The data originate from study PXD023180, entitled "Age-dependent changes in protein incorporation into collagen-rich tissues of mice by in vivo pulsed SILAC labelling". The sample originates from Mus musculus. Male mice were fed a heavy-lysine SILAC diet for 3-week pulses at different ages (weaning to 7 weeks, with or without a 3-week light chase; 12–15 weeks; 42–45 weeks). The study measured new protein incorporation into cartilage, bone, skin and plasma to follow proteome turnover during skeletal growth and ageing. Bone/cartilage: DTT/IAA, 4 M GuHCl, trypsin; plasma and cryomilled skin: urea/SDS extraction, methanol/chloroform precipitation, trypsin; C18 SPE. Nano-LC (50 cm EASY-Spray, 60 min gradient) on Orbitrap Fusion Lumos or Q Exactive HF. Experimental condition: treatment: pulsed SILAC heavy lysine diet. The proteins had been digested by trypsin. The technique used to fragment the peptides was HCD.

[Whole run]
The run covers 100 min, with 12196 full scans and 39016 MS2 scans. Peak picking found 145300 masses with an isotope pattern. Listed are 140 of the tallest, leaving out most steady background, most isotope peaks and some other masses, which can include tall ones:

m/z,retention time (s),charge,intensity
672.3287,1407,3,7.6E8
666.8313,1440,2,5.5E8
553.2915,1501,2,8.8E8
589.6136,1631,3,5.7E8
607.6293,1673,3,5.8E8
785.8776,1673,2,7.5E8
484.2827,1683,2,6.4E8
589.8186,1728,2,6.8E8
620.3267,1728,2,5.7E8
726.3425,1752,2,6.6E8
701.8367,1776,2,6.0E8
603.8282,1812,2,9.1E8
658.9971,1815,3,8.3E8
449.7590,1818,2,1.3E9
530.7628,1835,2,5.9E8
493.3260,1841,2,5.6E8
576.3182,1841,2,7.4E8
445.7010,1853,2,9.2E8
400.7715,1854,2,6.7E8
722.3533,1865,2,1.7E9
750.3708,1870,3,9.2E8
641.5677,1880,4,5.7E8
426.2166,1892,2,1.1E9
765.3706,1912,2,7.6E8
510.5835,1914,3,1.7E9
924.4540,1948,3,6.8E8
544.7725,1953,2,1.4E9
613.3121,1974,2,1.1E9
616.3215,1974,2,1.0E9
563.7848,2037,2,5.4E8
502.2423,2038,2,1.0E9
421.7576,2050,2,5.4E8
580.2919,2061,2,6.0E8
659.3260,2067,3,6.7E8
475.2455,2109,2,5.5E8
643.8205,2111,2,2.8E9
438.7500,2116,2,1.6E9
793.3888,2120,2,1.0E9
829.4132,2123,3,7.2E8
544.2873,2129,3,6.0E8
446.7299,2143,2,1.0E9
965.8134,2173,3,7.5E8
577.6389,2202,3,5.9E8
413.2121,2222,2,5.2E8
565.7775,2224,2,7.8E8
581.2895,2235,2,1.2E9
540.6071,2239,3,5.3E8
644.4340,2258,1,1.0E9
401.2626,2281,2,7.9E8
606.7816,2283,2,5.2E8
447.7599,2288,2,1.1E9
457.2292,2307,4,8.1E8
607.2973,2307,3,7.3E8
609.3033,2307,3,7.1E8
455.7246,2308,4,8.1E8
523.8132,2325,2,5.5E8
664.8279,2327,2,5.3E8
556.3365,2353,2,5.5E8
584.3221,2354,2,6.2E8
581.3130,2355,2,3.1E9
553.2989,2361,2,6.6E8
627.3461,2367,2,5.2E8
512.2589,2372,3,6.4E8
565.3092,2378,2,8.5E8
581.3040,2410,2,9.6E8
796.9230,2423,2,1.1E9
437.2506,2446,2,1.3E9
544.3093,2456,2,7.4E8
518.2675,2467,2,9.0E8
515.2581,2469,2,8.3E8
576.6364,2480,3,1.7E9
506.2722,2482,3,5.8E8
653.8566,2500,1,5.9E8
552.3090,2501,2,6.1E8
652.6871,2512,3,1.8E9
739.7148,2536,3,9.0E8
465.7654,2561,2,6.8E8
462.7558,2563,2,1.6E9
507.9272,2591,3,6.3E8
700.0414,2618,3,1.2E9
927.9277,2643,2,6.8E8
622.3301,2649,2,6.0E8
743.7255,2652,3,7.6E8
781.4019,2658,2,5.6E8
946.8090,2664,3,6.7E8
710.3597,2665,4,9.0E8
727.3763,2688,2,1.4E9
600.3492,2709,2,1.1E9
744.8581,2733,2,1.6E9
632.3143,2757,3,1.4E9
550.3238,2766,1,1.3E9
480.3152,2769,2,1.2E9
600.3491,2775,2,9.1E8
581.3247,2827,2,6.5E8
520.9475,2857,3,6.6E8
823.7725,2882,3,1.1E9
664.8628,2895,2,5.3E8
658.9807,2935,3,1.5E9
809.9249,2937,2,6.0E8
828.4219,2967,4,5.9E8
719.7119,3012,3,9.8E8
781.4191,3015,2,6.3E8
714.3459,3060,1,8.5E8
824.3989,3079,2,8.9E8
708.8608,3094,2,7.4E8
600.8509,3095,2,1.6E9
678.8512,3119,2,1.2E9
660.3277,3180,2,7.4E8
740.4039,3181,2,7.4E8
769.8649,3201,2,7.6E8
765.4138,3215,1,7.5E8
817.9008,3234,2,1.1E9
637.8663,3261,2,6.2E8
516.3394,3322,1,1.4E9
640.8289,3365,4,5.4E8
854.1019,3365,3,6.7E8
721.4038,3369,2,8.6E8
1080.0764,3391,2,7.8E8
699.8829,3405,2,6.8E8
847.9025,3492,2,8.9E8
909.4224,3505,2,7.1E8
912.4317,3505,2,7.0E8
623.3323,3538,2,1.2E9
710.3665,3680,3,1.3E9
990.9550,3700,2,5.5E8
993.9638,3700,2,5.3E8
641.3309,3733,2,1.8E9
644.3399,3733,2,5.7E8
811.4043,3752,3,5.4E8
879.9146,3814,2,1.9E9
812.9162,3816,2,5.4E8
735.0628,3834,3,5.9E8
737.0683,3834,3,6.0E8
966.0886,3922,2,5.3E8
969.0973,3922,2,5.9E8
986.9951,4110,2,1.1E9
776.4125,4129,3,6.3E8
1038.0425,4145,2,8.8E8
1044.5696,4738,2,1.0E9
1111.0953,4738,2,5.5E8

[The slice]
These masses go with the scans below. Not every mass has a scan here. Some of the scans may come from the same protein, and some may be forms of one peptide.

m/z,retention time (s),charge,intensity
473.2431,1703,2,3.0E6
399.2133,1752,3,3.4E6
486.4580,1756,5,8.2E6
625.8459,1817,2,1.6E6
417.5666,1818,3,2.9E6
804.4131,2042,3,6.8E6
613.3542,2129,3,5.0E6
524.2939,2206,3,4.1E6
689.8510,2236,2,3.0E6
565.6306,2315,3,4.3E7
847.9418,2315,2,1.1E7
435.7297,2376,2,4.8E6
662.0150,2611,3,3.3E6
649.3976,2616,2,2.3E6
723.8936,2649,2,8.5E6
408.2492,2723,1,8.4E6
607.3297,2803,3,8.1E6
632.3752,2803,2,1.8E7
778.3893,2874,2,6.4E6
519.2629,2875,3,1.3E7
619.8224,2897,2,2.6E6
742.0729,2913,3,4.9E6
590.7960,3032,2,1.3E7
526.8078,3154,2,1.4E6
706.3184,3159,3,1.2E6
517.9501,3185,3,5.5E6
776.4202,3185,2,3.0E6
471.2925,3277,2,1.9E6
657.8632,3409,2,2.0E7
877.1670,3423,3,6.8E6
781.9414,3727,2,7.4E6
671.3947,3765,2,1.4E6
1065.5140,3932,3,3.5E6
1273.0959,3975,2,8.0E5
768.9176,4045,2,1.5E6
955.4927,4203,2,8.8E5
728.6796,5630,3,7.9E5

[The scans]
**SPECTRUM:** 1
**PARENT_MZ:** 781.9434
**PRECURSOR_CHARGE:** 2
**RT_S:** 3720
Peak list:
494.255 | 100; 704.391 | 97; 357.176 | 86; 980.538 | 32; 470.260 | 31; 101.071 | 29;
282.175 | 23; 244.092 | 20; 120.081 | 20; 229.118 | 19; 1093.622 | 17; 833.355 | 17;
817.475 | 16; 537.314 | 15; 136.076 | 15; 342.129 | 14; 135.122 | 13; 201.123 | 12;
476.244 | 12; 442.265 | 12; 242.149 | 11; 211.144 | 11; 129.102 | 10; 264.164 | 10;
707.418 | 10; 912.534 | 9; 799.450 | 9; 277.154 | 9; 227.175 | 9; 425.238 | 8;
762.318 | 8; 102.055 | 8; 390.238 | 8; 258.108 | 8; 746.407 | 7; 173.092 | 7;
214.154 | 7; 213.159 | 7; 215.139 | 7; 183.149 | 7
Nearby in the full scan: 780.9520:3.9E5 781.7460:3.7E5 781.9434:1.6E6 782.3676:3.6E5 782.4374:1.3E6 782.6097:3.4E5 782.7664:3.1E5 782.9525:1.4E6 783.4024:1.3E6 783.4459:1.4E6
ID: LDQLIYIPLPDEK(+6) 0.99
Interpreted peaks: 494.255 is y4 | 704.391 is y6 | 357.176 is b3 | 980.538 is y8 | 470.260 is b4 | 101.071 is immonium Q | 282.175 is y2 | 244.092 is internal-DQ | 229.118 is b2 | 1093.622 is y9 | 817.475 is y7 | 136.076 is immonium Y | 342.129 is internal-PDE | 135.122 is y1-H2O | 201.123 is a2 | 476.244 is y4-H2O | 442.265 is a4 | 242.149 is internal-QL | 211.144 is internal-IP | 264.164 is y2-H2O | 277.154 is internal-IY | 227.175 is internal-LI | 102.055 is immonium E | 390.238 is internal-LIY | 746.407 is b6 | 214.154 is internal-QL-CO | 183.149 is internal-IP-CO

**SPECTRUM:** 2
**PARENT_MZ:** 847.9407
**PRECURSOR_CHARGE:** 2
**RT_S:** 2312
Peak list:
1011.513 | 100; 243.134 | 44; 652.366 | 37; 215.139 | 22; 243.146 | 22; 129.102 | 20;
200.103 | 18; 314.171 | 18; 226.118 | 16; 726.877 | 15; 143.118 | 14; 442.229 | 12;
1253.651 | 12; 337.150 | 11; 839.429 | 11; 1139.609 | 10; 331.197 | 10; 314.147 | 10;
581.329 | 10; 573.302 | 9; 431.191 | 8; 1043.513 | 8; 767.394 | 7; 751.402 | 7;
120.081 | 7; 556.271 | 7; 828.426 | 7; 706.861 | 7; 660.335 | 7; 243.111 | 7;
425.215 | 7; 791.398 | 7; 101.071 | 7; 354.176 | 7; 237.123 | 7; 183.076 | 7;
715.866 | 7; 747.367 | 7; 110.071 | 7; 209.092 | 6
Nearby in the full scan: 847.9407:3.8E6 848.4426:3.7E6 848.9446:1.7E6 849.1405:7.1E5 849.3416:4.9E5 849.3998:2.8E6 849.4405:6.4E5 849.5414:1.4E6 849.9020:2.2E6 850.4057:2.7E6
ID: IEAQNKPFDAKTSVF 0.99
Interpreted peaks: 1011.513 is y9 | 243.134 is b2 | 652.366 is y6 | 215.139 is a2 | 243.146 is internal-NK | 200.103 is internal-AQ | 314.171 is b3 | 726.877 is y13^2 | 442.229 is b4 | 1253.651 is y11 | 839.429 is p-NH3^2 | 1139.609 is y10 | 314.147 is internal-AQN | 581.329 is y5 | 431.191 is internal-PFDA | 1043.513 is b9 | 767.394 is y7 | 120.081 is immonium F | 556.271 is b5 | 706.861 is b13-H2O^2 | 660.335 is internal-PFDAKT | 243.111 is internal-QN | 791.398 is y14^2 | 101.071 is immonium Q | 715.866 is b13^2

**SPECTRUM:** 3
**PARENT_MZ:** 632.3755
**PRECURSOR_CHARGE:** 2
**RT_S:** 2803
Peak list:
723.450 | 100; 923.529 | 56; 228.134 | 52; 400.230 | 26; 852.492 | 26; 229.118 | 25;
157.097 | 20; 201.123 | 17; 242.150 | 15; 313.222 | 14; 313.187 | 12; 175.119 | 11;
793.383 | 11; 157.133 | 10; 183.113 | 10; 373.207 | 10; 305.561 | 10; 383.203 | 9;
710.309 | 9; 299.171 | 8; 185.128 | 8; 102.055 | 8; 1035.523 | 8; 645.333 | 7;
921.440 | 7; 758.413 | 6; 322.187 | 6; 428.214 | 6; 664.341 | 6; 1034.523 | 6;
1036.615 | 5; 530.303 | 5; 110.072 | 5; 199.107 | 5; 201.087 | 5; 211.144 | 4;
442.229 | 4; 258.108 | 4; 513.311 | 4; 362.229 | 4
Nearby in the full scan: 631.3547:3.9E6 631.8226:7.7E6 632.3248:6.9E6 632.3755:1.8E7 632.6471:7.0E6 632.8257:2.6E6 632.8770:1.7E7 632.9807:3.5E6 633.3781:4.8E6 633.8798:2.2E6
ID: VGAIAEPLLPGAR 0.99
Interpreted peaks: 723.450 is y7 | 923.529 is y9 | 228.134 is b3 | 400.230 is y4 | 852.492 is y8 | 157.097 is b2 | 242.150 is internal-GAI | 313.187 is internal-GAIA | 175.119 is y1 | 157.133 is internal-AI-CO | 383.203 is y4-NH3 | 185.128 is internal-AI | 102.055 is immonium E | 1036.615 is y10 | 201.087 is internal-AE | 211.144 is internal-PL | 513.311 is y5 | 362.229 is y7^2

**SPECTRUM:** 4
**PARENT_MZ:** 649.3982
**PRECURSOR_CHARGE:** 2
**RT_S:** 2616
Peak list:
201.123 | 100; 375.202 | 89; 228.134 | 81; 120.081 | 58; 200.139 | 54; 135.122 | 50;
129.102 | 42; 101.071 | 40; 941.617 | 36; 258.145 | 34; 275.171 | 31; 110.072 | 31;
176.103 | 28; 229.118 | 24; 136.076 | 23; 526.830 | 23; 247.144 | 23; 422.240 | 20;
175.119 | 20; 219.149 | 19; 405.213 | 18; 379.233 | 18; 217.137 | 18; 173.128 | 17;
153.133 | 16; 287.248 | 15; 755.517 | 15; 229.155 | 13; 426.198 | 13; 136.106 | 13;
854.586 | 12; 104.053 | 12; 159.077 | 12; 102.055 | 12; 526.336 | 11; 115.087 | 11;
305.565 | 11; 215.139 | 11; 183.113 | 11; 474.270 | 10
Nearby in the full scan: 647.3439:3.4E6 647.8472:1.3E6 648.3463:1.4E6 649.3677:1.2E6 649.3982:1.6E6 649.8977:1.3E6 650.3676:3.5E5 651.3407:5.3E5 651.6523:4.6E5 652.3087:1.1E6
ID: DLQSVQNLLK(+6)K(+6) 0.99
Interpreted peaks: 201.123 is a2 | 135.122 is y1-H2O | 101.071 is immonium Q | 941.617 is y8 | 229.118 is b2 | 526.830 is y9-NH3^2 | 153.133 is y1 | 287.248 is y2 | 755.517 is y6 | 426.198 is b4-H2O | 136.106 is y1-NH3 | 854.586 is y7 | 526.336 is y9-H2O^2

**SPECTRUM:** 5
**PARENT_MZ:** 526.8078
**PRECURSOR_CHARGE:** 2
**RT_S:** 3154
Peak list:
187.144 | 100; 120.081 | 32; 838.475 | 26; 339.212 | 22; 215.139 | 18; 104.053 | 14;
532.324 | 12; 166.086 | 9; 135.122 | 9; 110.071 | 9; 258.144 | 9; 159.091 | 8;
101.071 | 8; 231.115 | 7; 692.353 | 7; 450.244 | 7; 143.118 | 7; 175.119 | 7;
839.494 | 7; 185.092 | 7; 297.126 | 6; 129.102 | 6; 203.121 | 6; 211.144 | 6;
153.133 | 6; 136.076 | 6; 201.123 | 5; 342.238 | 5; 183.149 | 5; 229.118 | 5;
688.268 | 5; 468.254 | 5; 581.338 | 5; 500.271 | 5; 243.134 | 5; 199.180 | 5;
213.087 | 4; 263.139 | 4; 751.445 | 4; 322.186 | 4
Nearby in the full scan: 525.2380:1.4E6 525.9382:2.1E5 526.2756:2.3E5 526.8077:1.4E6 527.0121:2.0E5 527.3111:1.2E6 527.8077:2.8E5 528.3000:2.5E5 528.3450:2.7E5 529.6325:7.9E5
ID: TLSGLLEWK(+6) 0.99
Interpreted peaks: 187.144 is a2 | 838.475 is y7 | 339.212 is y2 | 215.139 is b2 | 135.122 is y1-H2O | 258.144 is internal-LSG | 159.091 is immonium W | 450.244 is y3-H2O | 153.133 is y1 | 201.123 is internal-LS | 468.254 is y3 | 581.338 is y4 | 243.134 is internal-LE | 751.445 is y6 | 322.186 is y2-NH3

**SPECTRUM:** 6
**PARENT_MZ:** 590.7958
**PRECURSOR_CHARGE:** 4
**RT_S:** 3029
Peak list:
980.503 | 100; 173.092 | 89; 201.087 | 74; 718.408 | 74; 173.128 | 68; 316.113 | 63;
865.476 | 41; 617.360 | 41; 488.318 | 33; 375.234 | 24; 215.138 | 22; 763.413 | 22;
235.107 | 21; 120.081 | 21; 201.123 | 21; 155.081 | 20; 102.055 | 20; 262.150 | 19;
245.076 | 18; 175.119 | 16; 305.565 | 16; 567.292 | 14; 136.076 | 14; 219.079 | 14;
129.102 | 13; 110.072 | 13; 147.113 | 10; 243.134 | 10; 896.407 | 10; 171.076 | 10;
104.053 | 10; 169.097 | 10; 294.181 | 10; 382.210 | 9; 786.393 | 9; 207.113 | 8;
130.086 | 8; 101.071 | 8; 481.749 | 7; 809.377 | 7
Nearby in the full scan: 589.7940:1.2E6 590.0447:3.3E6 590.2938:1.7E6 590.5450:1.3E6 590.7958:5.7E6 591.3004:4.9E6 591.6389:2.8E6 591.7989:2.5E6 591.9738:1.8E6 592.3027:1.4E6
ID: unknown

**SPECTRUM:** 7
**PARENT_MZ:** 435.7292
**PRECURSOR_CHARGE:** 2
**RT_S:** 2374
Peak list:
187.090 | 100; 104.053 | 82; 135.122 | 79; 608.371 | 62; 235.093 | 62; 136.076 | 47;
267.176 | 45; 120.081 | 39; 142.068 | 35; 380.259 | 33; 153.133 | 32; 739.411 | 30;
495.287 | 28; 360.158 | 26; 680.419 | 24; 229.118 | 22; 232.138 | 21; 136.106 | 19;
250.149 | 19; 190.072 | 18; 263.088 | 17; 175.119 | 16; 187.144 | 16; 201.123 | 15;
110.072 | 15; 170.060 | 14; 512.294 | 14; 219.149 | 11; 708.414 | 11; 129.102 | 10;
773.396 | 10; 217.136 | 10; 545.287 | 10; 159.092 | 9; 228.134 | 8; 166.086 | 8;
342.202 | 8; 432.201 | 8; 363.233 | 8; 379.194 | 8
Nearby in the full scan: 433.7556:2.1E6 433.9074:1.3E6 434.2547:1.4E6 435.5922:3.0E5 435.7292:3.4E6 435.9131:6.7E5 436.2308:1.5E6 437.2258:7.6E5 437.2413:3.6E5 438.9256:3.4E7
ID: MMLDLNK(+6) 0.99
Interpreted peaks: 104.053 is immonium M | 135.122 is y1-H2O | 608.371 is y5 | 235.093 is a2 | 267.176 is y2 | 380.259 is y3 | 153.133 is y1 | 739.411 is y6 | 495.287 is y4 | 360.158 is internal-MLD | 229.118 is internal-LD | 136.106 is y1-NH3 | 250.149 is y2-NH3 | 263.088 is b2 | 201.123 is internal-LD-CO | 228.134 is internal-LN | 342.202 is internal-LDL | 363.233 is y3-NH3

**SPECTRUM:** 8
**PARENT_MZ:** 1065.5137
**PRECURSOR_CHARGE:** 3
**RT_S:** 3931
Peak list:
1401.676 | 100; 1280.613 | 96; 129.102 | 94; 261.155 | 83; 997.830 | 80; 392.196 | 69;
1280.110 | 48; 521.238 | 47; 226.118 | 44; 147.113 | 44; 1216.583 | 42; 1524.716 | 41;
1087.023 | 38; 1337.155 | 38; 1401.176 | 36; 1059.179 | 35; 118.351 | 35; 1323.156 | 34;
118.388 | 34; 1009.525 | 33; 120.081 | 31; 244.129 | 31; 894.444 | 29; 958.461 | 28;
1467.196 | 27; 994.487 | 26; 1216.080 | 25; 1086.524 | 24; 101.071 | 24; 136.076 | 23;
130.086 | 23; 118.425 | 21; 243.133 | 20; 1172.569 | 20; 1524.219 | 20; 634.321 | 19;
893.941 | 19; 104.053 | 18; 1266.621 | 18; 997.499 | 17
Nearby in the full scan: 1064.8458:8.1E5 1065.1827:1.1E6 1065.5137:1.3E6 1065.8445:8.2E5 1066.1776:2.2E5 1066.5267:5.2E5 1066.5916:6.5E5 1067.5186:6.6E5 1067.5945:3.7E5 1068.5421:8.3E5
ID: SDLSRELEEISERLEEAGGATSAQVEM(ox)NK 0.90
Interpreted peaks: 1280.613 is b24^2 iso1 | 129.102 is y1-H2O | 261.155 is y2 | 1280.110 is b24^2 | 147.113 is y1 | 1216.583 is b23^2 iso1 | 1524.716 is b28^2 | 1087.023 is b20^2 iso1 | 244.129 is y2-NH3 | 894.444 is b15^2 iso1 | 958.461 is b16^2 | 1216.080 is b23^2 | 1086.524 is b20^2 | 101.071 is immonium Q | 130.086 is y1-NH3 | 1172.569 is b10 | 893.941 is b15^2 | 104.053 is immonium M

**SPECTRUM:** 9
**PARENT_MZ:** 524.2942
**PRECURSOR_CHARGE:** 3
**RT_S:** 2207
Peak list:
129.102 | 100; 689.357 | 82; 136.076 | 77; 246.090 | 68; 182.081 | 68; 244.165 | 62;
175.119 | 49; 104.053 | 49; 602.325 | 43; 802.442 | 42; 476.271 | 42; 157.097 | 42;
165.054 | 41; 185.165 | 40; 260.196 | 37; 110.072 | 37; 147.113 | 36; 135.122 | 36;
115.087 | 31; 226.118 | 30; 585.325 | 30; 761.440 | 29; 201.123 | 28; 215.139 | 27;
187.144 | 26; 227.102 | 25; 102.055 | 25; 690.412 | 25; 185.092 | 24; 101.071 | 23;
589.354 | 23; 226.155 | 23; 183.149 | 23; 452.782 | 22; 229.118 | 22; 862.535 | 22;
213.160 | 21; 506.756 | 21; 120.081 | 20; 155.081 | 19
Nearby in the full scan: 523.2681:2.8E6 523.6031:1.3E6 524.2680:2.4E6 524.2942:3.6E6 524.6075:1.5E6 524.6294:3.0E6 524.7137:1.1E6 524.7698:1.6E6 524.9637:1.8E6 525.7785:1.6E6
ID: LDKVEPQATISEIK 0.99
Interpreted peaks: 129.102 is y1-H2O | 476.271 is y4 | 260.196 is y2 | 147.113 is y1 | 585.325 is b5 | 761.440 is y7 | 201.123 is a2 | 102.055 is immonium E | 101.071 is immonium Q | 589.354 is y5 | 229.118 is b2

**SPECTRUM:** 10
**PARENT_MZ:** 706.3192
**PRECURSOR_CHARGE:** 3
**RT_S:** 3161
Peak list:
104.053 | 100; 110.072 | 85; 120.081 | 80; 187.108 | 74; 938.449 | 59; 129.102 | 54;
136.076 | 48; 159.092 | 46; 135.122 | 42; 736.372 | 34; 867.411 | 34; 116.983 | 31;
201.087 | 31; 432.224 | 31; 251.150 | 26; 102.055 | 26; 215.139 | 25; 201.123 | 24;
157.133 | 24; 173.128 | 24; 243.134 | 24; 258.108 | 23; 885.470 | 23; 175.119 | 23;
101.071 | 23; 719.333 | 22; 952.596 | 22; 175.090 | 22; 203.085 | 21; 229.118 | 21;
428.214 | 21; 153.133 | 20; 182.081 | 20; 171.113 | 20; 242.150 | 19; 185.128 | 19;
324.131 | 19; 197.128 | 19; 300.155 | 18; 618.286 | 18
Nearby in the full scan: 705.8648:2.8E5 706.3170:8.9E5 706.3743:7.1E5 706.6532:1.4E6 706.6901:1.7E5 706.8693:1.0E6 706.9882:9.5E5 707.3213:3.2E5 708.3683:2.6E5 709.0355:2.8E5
ID: NVAHNSLMAMAEETGEHLY 0.90
Interpreted peaks: 104.053 is immonium M | 110.072 is immonium H | 938.449 is b9 | 136.076 is immonium Y | 736.372 is b7 | 867.411 is b8 | 432.224 is y3 | 102.055 is immonium E | 719.333 is y6 | 182.081 is y1 | 324.131 is internal-GEH | 618.286 is y5

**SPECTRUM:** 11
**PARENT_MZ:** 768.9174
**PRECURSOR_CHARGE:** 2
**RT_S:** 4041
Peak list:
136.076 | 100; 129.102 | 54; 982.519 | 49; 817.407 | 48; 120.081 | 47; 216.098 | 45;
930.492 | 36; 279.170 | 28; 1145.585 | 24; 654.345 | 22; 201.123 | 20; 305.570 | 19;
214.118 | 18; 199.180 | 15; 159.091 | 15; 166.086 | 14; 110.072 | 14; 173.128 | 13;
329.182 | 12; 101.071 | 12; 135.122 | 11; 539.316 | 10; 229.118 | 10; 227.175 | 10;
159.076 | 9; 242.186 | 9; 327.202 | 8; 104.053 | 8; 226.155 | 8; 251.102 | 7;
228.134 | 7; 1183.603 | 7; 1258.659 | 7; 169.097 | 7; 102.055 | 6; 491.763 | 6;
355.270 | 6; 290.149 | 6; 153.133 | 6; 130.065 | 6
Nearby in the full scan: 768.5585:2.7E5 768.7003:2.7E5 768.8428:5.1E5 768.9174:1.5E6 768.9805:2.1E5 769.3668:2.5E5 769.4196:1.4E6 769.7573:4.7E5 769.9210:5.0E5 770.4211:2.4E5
ID: TNIPKDVVDYIIF 0.99
Interpreted peaks: 136.076 is immonium Y | 982.519 is b9 | 120.081 is immonium F | 216.098 is b2 | 279.170 is y2 | 1145.585 is b10 | 654.345 is internal-PKDVVD | 199.180 is internal-II-CO | 166.086 is y1 | 329.182 is b3 | 539.316 is internal-PKDVV | 227.175 is internal-II | 226.155 is internal-PK | 228.134 is internal-NI | 1258.659 is b11 | 491.763 is b9^2

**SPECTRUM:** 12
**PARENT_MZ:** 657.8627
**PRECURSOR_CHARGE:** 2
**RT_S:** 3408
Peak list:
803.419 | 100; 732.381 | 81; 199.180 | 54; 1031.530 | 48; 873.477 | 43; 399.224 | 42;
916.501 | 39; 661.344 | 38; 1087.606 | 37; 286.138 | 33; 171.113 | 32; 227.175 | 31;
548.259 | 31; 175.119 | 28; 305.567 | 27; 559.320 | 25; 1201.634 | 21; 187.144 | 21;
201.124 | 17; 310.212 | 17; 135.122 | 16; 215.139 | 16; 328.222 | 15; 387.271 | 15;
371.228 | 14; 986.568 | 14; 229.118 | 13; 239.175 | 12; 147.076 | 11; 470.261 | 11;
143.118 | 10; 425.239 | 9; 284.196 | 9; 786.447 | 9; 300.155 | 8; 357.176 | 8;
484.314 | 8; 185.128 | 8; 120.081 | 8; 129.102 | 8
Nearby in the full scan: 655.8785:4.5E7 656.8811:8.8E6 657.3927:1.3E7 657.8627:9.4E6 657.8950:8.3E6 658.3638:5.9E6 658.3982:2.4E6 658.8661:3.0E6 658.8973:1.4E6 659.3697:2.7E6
ID: IGLDLAALNMQR 0.99
Interpreted peaks: 803.419 is y7 | 732.381 is y6 | 1031.530 is y9 | 399.224 is b4 | 916.501 is y8 | 661.344 is y5 | 286.138 is internal-GLD | 171.113 is b2 | 548.259 is y4 | 175.119 is y1 | 1201.634 is y11 | 201.124 is internal-LD-CO | 371.228 is a4 | 229.118 is internal-LD | 143.118 is a2 | 284.196 is b3 | 300.155 is internal-DLA | 185.128 is internal-LA

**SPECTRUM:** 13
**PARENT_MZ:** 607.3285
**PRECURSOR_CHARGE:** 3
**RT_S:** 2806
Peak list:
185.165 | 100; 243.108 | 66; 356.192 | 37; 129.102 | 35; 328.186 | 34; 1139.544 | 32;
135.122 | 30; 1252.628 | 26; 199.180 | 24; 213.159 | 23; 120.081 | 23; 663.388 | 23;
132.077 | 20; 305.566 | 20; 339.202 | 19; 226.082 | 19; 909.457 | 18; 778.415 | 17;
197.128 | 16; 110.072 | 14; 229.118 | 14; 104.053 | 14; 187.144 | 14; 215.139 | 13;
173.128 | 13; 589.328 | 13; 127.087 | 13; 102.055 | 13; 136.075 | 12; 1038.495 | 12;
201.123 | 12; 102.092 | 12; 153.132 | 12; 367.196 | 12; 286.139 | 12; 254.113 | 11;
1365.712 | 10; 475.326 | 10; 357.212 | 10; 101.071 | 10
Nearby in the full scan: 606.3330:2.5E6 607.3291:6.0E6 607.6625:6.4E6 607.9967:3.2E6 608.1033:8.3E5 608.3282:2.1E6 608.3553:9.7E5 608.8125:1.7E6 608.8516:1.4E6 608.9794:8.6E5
ID: VINQILTEMDGMSTK(+6)K(+6) 0.99
Interpreted peaks: 185.165 is a2 | 356.192 is internal-INQ | 1139.544 is y10 | 135.122 is y1-H2O | 1252.628 is y11 | 213.159 is b2 | 663.388 is y6 | 909.457 is y8 | 778.415 is y7 | 104.053 is immonium M | 102.055 is immonium E | 1038.495 is y9 | 153.132 is y1 | 1365.712 is y12 | 475.326 is y4 | 101.071 is immonium Q

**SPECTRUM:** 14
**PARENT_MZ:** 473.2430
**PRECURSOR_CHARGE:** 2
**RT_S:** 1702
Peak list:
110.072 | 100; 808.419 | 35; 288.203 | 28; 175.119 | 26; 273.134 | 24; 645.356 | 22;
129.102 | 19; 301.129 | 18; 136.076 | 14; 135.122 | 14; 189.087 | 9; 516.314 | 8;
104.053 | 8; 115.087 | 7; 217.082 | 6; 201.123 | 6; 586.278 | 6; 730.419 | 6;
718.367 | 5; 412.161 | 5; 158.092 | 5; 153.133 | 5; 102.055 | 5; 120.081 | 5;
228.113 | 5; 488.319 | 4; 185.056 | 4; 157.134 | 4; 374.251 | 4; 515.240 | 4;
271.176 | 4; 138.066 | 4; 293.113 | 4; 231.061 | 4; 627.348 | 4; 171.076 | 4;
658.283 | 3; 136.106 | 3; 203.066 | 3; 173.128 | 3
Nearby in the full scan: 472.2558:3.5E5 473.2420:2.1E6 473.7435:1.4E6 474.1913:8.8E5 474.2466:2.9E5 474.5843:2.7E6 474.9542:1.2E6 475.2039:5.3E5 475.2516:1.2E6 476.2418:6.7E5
ID: HYEVEIR 0.99
Interpreted peaks: 110.072 is immonium H | 808.419 is y6 | 288.203 is y2 | 175.119 is y1 | 273.134 is a2 | 645.356 is y5 | 301.129 is b2 | 136.076 is immonium Y | 516.314 is y4 | 412.161 is b3-H2O | 158.092 is y1-NH3 | 102.055 is immonium E | 271.176 is y2-NH3 | 293.113 is internal-YE | 627.348 is y5-H2O | 658.283 is b5

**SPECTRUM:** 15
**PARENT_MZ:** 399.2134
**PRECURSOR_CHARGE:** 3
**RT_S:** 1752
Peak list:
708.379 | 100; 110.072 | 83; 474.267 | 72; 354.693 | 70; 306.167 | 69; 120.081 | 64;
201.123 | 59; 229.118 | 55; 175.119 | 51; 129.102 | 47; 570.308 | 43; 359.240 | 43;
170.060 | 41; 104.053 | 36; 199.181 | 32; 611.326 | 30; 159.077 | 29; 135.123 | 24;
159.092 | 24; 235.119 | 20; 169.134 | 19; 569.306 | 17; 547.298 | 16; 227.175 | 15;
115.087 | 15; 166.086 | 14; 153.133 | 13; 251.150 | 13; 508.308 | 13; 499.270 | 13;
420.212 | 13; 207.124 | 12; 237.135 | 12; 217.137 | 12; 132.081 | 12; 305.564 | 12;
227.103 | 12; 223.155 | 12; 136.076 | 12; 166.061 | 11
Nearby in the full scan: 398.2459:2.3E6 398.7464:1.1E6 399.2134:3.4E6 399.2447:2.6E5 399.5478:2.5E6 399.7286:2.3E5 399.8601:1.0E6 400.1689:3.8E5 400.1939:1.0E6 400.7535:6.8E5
ID: KDLMPHDLAR 0.99
Interpreted peaks: 708.379 is y6 | 110.072 is immonium H | 474.267 is y4 | 354.693 is y6^2 | 306.167 is y5^2 | 201.123 is internal-DL-CO | 229.118 is internal-DL | 175.119 is y1 | 359.240 is y3 | 104.053 is immonium M | 611.326 is y5 | 235.119 is internal-PH | 420.212 is y7^2 | 207.124 is internal-PH-CO | 227.103 is b2-NH3

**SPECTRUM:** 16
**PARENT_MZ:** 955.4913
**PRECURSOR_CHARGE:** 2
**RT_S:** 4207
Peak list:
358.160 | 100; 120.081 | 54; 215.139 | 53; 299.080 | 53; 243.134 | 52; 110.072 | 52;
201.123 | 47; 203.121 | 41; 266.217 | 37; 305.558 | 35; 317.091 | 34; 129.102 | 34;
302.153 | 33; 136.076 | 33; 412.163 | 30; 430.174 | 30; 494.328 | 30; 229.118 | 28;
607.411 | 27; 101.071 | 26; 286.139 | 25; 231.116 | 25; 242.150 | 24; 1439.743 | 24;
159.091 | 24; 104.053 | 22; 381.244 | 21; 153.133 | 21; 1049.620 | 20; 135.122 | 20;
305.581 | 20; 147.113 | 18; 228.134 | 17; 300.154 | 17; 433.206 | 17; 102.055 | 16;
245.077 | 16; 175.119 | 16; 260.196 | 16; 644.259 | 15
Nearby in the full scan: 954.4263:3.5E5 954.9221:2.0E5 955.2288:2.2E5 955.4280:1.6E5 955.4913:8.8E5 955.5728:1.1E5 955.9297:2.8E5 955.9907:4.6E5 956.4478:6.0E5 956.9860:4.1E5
ID: IEDLGDSMEEALILDIK(+6) 0.99
Interpreted peaks: 358.160 is b3 | 215.139 is a2 | 243.134 is b2 | 266.217 is y2 | 494.328 is y4 | 607.411 is y5 | 286.139 is internal-DLG | 1439.743 is y13 | 104.053 is immonium M | 381.244 is y3 | 153.133 is y1 | 1049.620 is y9 | 135.122 is y1-H2O | 102.055 is immonium E

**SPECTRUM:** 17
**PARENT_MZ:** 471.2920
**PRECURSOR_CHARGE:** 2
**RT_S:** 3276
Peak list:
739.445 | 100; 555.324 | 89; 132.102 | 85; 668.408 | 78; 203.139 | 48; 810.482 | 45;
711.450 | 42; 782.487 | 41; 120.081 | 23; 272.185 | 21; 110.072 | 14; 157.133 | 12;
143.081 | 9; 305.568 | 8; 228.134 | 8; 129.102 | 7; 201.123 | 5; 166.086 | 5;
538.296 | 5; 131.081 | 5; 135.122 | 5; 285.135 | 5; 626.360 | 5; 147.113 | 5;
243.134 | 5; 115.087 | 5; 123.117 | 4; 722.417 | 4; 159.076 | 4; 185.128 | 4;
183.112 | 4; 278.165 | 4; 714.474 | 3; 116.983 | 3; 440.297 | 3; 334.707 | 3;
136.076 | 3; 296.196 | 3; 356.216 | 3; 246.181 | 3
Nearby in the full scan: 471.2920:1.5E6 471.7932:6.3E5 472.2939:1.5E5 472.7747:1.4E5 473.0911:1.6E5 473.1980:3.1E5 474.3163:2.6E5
ID: RIGLDLAAL 0.99
Interpreted peaks: 739.445 is b7 | 555.324 is b5 | 132.102 is y1 | 668.408 is b6 | 203.139 is y2 | 810.482 is b8 | 711.450 is a7 | 782.487 is a8 | 143.081 is internal-AA | 538.296 is b5-NH3 | 115.087 is internal-AA-CO | 722.417 is b7-NH3 | 185.128 is y2-H2O | 278.165 is b5^2 | 440.297 is b4 | 334.707 is b6^2

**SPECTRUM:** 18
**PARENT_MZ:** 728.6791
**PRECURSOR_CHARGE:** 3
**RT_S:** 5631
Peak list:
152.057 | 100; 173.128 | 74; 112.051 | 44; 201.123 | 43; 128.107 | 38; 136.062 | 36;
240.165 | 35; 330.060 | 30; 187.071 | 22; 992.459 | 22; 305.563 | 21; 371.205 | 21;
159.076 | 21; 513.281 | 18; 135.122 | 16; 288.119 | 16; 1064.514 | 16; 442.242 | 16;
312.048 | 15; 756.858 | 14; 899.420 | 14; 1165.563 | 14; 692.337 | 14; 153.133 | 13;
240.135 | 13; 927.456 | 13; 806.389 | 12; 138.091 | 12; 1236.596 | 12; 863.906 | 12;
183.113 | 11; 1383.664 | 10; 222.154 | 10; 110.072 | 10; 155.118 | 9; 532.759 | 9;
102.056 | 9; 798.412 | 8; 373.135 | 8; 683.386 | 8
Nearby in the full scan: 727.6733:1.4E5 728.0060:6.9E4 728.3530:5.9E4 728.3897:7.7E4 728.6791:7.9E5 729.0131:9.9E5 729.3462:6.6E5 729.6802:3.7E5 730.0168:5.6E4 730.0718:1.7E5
ID: VTGEADVEFATHEDAVAAMSK(+6) 0.99
Interpreted peaks: 173.128 is a2 | 201.123 is b2 | 240.165 is y2 | 187.071 is internal-GE | 992.459 is y19^2 | 371.205 is y3 | 159.076 is internal-TG | 513.281 is y5 | 135.122 is y1-H2O | 288.119 is internal-TGE | 1064.514 is y10 | 442.242 is y4 | 756.858 is y14^2 | 899.420 is y17^2 | 1165.563 is y11 | 692.337 is y13^2 | 153.133 is y1 | 240.135 is b3-H2O | 927.456 is y9 | 806.389 is y15^2 | 1236.596 is y12 | 863.906 is y16^2 | 183.113 is b2-H2O | 1383.664 is y13 | 222.154 is y2-H2O | 110.072 is immonium H | 532.759 is y10^2 | 102.056 is immonium E | 798.412 is y8 | 373.135 is internal-GEAD | 683.386 is y7

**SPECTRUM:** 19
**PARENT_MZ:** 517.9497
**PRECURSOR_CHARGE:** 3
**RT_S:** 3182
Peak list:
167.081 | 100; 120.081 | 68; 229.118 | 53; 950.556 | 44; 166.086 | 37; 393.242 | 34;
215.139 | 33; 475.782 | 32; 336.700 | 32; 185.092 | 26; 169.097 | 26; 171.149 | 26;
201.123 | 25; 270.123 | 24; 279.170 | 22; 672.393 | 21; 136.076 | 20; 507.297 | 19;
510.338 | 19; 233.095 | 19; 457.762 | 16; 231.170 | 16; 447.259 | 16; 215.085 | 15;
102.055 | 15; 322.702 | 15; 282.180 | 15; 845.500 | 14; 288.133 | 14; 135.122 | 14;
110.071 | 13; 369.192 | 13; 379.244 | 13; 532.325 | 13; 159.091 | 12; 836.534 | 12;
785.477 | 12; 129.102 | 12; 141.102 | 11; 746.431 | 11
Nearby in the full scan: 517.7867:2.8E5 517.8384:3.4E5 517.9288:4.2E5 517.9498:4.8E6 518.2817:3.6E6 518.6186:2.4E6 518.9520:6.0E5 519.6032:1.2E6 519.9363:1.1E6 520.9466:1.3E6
ID: EMVELPLRHPALF 0.85
Interpreted peaks: 120.081 is immonium F | 950.556 is y8 | 166.086 is y1 | 475.782 is y8^2 | 279.170 is y2 | 672.393 is internal-PLRHPA | 233.095 is a2 | 447.259 is y4 | 102.055 is a1 | 282.180 is internal-PAL | 110.071 is immonium H | 532.325 is y9^2

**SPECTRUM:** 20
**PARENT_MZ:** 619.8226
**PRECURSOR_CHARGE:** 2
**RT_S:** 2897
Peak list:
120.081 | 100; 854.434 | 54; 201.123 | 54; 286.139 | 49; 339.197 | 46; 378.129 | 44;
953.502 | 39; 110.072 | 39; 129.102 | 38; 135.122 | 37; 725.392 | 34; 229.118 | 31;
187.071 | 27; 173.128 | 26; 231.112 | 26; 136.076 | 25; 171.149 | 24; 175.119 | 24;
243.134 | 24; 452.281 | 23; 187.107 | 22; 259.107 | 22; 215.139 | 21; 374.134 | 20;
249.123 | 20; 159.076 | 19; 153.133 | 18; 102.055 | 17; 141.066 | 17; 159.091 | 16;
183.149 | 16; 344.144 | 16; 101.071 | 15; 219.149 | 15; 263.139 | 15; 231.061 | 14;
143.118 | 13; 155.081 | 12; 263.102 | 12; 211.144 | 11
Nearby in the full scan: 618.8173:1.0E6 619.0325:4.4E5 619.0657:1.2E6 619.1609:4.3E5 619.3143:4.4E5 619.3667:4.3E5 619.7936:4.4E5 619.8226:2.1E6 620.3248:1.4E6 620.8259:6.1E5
ID: ADVVESWIGEK(+6) 0.99
Interpreted peaks: 854.434 is y7 | 286.139 is b3 | 339.197 is y3 | 953.502 is y8 | 135.122 is y1-H2O | 725.392 is y6 | 187.071 is b2 | 452.281 is y4 | 159.076 is a2 | 153.133 is y1 | 102.055 is immonium E | 159.091 is immonium W

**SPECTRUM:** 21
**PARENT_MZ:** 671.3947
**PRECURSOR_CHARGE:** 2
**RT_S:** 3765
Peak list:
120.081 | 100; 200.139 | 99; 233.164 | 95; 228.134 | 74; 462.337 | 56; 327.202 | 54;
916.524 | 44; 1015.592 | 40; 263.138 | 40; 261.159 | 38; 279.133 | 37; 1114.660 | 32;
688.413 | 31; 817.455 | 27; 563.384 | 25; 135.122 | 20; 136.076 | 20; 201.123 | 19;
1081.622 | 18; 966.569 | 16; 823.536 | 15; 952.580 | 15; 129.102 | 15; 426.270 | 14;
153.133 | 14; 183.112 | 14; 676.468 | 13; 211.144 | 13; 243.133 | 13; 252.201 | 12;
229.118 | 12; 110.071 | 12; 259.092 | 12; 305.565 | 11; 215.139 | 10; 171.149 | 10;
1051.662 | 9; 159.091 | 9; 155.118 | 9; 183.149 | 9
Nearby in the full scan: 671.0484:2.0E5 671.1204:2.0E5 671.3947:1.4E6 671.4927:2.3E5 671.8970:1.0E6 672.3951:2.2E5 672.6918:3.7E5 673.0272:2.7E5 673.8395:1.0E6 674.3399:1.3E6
ID: NIVVVEGVRIPF 0.99
Interpreted peaks: 120.081 is immonium F | 200.139 is a2 | 228.134 is b2 | 327.202 is b3 | 916.524 is y8 | 1015.592 is y9 | 263.138 is y2 | 1114.660 is y10 | 688.413 is y6 | 817.455 is y7 | 201.123 is internal-VE-CO | 966.569 is b9 | 426.270 is b4 | 211.144 is internal-IP | 229.118 is internal-VE | 183.149 is internal-IP-CO

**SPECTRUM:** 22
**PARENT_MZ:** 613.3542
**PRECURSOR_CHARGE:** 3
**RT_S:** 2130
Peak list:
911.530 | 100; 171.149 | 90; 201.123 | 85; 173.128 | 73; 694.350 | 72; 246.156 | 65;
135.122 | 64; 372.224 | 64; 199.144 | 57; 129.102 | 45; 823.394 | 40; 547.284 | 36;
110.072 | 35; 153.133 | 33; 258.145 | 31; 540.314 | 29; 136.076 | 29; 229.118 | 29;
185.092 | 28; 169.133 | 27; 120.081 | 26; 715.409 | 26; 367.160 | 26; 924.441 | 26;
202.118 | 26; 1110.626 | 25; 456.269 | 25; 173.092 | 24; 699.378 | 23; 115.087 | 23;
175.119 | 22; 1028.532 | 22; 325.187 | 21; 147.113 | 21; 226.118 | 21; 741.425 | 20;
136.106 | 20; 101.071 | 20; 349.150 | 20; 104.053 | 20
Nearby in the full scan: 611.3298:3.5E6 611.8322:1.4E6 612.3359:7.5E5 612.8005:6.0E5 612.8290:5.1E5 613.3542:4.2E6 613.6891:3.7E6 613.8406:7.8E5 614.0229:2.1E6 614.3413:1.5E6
ID: LSLGLSR(cit)AQPVQSKPQK 0.40
Interpreted peaks: 911.530 is y8 | 201.123 is b2 | 173.128 is a2 | 372.224 is y3 | 129.102 is y1-H2O | 258.145 is y2-NH3 | 540.314 is internal-PVQSK | 715.409 is y6 | 1110.626 is y10 | 456.269 is y8^2 | 325.187 is internal-QPV | 147.113 is y1 | 101.071 is immonium Q

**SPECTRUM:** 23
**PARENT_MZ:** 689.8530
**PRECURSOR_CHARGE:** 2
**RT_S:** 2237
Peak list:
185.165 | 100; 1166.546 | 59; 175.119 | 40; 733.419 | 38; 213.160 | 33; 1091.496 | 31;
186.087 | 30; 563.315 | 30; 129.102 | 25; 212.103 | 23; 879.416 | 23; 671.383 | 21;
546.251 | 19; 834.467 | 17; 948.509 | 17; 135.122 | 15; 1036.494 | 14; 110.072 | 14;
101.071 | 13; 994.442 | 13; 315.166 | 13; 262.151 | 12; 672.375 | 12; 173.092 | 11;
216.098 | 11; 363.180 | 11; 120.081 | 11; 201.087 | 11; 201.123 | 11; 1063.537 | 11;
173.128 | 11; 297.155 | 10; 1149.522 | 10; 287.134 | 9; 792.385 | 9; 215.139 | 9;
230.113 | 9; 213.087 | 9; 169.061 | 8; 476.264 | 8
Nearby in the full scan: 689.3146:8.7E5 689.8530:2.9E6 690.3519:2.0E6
ID: IVCDNTGITTVSR 0.99
Interpreted peaks: 185.165 is a2 | 1166.546 is y11 | 175.119 is y1 | 733.419 is y7 | 213.160 is b2 | 563.315 is y5 | 834.467 is y8 | 948.509 is y9 | 262.151 is y2 | 216.098 is internal-NT | 201.123 is internal-TV | 1063.537 is y10 | 173.128 is internal-TV-CO | 1149.522 is y11-NH3 | 215.139 is internal-IT

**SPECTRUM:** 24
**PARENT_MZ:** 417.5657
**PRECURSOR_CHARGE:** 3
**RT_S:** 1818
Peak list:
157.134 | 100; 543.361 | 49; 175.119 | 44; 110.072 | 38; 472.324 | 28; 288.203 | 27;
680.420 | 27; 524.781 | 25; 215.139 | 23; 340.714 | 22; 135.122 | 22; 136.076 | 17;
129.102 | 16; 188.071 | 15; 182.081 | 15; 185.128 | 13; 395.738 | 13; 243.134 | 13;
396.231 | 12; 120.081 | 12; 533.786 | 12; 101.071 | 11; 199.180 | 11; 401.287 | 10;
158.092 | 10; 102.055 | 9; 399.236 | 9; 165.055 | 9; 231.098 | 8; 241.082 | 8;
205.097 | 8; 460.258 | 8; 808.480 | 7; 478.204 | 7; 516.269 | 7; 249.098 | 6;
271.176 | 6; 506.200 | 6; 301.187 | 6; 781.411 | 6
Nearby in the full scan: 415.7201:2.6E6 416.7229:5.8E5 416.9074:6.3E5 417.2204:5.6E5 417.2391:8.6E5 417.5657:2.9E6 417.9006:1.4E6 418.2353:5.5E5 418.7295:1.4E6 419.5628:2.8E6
ID: AIEEQHAALLR 0.99
Interpreted peaks: 157.134 is a2 | 543.361 is y5 | 175.119 is y1 | 110.072 is immonium H | 472.324 is y4 | 288.203 is y2 | 680.420 is y6 | 524.781 is y9-H2O^2 | 215.139 is internal-IE-CO | 340.714 is y6^2 | 185.128 is b2 | 243.134 is internal-IE | 396.231 is y7-NH3^2 | 533.786 is y9^2 | 101.071 is immonium Q | 401.287 is y3 | 158.092 is y1-NH3 | 102.055 is immonium E | 460.258 is y8-H2O^2 | 808.480 is y7 | 271.176 is y2-NH3

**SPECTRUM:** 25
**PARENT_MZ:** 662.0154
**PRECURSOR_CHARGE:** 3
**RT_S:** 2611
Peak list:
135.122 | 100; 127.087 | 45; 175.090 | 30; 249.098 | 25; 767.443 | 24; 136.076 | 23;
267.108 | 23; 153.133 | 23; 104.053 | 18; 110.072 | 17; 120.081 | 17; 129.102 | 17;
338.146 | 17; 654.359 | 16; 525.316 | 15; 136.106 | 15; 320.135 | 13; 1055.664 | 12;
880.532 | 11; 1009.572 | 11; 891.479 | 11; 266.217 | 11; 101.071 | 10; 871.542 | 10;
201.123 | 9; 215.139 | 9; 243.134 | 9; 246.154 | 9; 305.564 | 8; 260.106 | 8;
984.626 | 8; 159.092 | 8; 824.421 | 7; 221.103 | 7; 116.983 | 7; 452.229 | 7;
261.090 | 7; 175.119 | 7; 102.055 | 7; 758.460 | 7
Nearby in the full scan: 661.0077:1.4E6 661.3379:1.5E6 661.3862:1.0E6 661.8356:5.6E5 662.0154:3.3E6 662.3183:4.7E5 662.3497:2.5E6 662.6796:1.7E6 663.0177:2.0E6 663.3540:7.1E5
ID: AMK(+6)DEEK(+6)MEILEMQLK(+6) 0.99
Interpreted peaks: 135.122 is y1-H2O | 175.090 is a2 | 767.443 is y6 | 153.133 is y1 | 104.053 is immonium M | 654.359 is y5 | 525.316 is y4 | 136.106 is y1-NH3 | 880.532 is y7 | 1009.572 is y8 | 891.479 is y14^2 | 266.217 is y2 | 101.071 is immonium Q | 824.421 is y13^2 | 452.229 is b4 | 102.055 is immonium E

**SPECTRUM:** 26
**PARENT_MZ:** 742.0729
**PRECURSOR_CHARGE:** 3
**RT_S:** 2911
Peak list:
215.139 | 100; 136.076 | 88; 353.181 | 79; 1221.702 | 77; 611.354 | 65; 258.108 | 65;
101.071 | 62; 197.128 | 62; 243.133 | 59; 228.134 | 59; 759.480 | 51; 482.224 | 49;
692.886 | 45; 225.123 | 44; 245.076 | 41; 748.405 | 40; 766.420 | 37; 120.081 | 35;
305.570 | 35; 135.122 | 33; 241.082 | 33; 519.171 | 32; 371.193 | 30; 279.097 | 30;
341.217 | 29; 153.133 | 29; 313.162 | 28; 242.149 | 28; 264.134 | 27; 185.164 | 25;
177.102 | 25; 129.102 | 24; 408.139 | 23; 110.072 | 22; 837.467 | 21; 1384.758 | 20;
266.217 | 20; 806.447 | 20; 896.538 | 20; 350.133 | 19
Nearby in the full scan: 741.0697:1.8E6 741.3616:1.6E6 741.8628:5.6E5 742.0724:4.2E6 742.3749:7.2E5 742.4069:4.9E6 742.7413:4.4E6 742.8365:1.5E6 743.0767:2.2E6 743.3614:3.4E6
ID: ELQELVQYPVEHPDK(+6)FLK(+6) 0.99
Interpreted peaks: 215.139 is a2 | 136.076 is immonium Y | 353.181 is b3-H2O | 1221.702 is y10 | 611.354 is y10^2 | 258.108 is internal-QE | 101.071 is immonium Q | 197.128 is internal-PV | 243.133 is b2 | 228.134 is internal-VQ | 759.480 is y6 | 482.224 is b4-H2O | 692.886 is y11^2 | 225.123 is b2-H2O | 748.405 is y12-NH3^2 | 120.081 is immonium F | 135.122 is y1-H2O | 371.193 is b3 | 341.217 is internal-LVQ | 153.133 is y1 | 242.149 is internal-LQ | 110.072 is immonium H | 1384.758 is y11 | 266.217 is y2 | 806.447 is y13^2 | 896.538 is y7

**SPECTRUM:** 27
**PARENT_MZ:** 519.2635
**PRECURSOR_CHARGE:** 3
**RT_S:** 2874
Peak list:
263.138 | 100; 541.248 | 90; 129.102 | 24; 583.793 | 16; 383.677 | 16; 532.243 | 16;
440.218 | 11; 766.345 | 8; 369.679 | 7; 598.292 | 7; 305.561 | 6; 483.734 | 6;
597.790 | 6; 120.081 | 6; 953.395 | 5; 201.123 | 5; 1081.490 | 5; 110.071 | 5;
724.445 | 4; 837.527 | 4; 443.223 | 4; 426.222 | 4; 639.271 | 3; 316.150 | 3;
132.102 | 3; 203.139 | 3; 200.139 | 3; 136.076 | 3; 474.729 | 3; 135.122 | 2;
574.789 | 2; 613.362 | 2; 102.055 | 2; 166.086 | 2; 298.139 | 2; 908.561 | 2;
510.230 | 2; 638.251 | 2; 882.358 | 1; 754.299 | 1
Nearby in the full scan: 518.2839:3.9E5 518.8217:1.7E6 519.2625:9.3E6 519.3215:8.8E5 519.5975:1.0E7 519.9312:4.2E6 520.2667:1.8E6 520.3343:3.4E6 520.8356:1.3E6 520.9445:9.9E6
ID: KAQDEGHLSDIVPF 0.99
Interpreted peaks: 263.138 is y2 | 541.248 is b10^2 | 383.677 is b7^2 | 532.243 is b10-H2O^2 | 440.218 is b8^2 | 766.345 is b7 | 598.292 is b11^2 iso1 | 483.734 is b9^2 | 597.790 is b11^2 | 120.081 is immonium F | 201.123 is internal-LS | 1081.490 is b10 | 110.071 is immonium H | 443.223 is b4 | 316.150 is internal-LSD | 200.139 is b2 | 474.729 is b9-H2O^2 | 102.055 is immonium E | 166.086 is y1 | 298.139 is internal-LSD-H2O

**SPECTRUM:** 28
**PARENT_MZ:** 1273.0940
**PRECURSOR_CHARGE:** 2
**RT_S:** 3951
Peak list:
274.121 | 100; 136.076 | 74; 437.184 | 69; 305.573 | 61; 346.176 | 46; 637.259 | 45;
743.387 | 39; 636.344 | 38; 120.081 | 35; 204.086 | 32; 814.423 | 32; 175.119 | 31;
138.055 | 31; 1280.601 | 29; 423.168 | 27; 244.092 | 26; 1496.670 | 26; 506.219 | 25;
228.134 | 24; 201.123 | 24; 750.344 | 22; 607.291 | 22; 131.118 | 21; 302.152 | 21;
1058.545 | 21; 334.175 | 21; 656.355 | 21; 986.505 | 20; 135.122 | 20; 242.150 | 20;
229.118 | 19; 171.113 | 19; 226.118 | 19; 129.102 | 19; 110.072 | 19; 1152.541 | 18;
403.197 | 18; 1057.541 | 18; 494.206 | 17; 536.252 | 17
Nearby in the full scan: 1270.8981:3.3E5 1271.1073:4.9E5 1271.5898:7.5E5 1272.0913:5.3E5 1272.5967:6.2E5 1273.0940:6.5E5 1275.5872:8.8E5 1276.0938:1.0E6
ID: GTVTAANSSFLTDGASAMLIMSEDR 0.90
Interpreted peaks: 637.259 is y5 | 120.081 is immonium F | 175.119 is y1 | 1280.601 is y12 | 1496.670 is y14 | 506.219 is y4 | 750.344 is y6 | 1152.541 is y10

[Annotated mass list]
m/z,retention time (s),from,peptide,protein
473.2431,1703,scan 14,HYEVEIR,Tecr
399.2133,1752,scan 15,KDLMPHDLAR,Hadhb
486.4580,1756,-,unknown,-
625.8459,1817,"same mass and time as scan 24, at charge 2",AIEEQHAALLR,Spta1
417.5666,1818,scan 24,AIEEQHAALLR,Spta1
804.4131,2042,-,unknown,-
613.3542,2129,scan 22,LSLGLSR(cit)AQPVQSKPQK (only a guess),"Pdlim7, if the peptide is right"
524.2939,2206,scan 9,LDKVEPQATISEIK,Tecr
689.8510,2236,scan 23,IVCDNTGITTVSR,Epx
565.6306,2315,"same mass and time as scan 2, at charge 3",IEAQNKPFDAKTSVF,Myh8
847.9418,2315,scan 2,IEAQNKPFDAKTSVF,Myh8
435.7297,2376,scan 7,MMLDLNK(+6),Hadhb
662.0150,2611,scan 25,AMK(+6)DEEK(+6)MEILEMQLK(+6),Tpm4
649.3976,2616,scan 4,DLQSVQNLLK(+6)K(+6),Spta1
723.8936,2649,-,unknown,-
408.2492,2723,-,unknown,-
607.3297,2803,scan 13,VINQILTEMDGMSTK(+6)K(+6),Vcp
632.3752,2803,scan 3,VGAIAEPLLPGAR,Epx
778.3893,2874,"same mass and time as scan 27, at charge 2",KAQDEGHLSDIVPF,Hadhb
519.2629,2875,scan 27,KAQDEGHLSDIVPF,Hadhb
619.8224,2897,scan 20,ADVVESWIGEK(+6),Spta1 (or a close relative)
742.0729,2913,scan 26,ELQELVQYPVEHPDK(+6)FLK(+6),Vcp
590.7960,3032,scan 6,unknown,-
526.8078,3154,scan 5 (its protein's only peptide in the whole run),TLSGLLEWK(+6),Hnrnpll (rests on one peptide)
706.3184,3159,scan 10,NVAHNSLMAMAEETGEHLY,C4b
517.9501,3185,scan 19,EMVELPLRHPALF,Vcp
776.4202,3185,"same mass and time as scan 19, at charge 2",EMVELPLRHPALF,Vcp
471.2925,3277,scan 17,RIGLDLAAL,Epx
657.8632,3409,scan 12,IGLDLAALNMQR,Epx
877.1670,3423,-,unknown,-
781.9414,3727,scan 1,LDQLIYIPLPDEK(+6),Vcp
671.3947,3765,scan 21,NIVVVEGVRIPF,Hadhb
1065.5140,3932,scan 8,SDLSRELEEISERLEEAGGATSAQVEM(ox)NK,Myh8
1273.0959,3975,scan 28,GTVTAANSSFLTDGASAMLIMSEDR,Hadhb
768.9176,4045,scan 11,TNIPKDVVDYIIF,Hadhb
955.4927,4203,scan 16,IEDLGDSMEEALILDIK(+6),Spta1
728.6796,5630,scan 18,VTGEADVEFATHEDAVAAMSK(+6),Hnrnph1

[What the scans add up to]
- Scans 1, 13, 19 and 26: 4 peptides of Transitional endoplasmic reticulum ATPase (Vcp, Q01853). These scans cover residues 218-230, 488-505, 600-615 and 639-651 of its 806 residues.
- Scans 2 and 8: 2 peptides of Myosin-8 (Myh8, P13542). These scans cover residues 27-41 and 1140-1168 of its 1937 residues.
- Scans 3, 12, 17 and 23: 4 peptides of Eosinophil peroxidase (Epx, P49290). These scans cover residues 551-563, 617-629 and 675-687 of its 716 residues.
- Scans 4, 16, 20 and 24: 4 peptides of Spectrin alpha chain, erythrocytic 1 (Spta1, P08032). These scans cover residues 1742-1752, 1933-1943, 2001-2011 and 2212-2228 of its 2415 residues. 1 of the peptides could also come from a close relative.
- Scans 7, 11, 15, 21, 27 and 28: 6 peptides of Trifunctional enzyme subunit beta, mitochondrial (Hadhb, Q99JY0). These scans cover residues 54-65, 73-82, 92-104, 183-189, 255-268 and 302-326 of its 475 residues.
- Scans 9 and 14: 2 peptides of Very-long-chain enoyl-CoA reductase (Tecr, Q9CY27). These scans cover residues 3-9 and 20-33 of its 308 residues.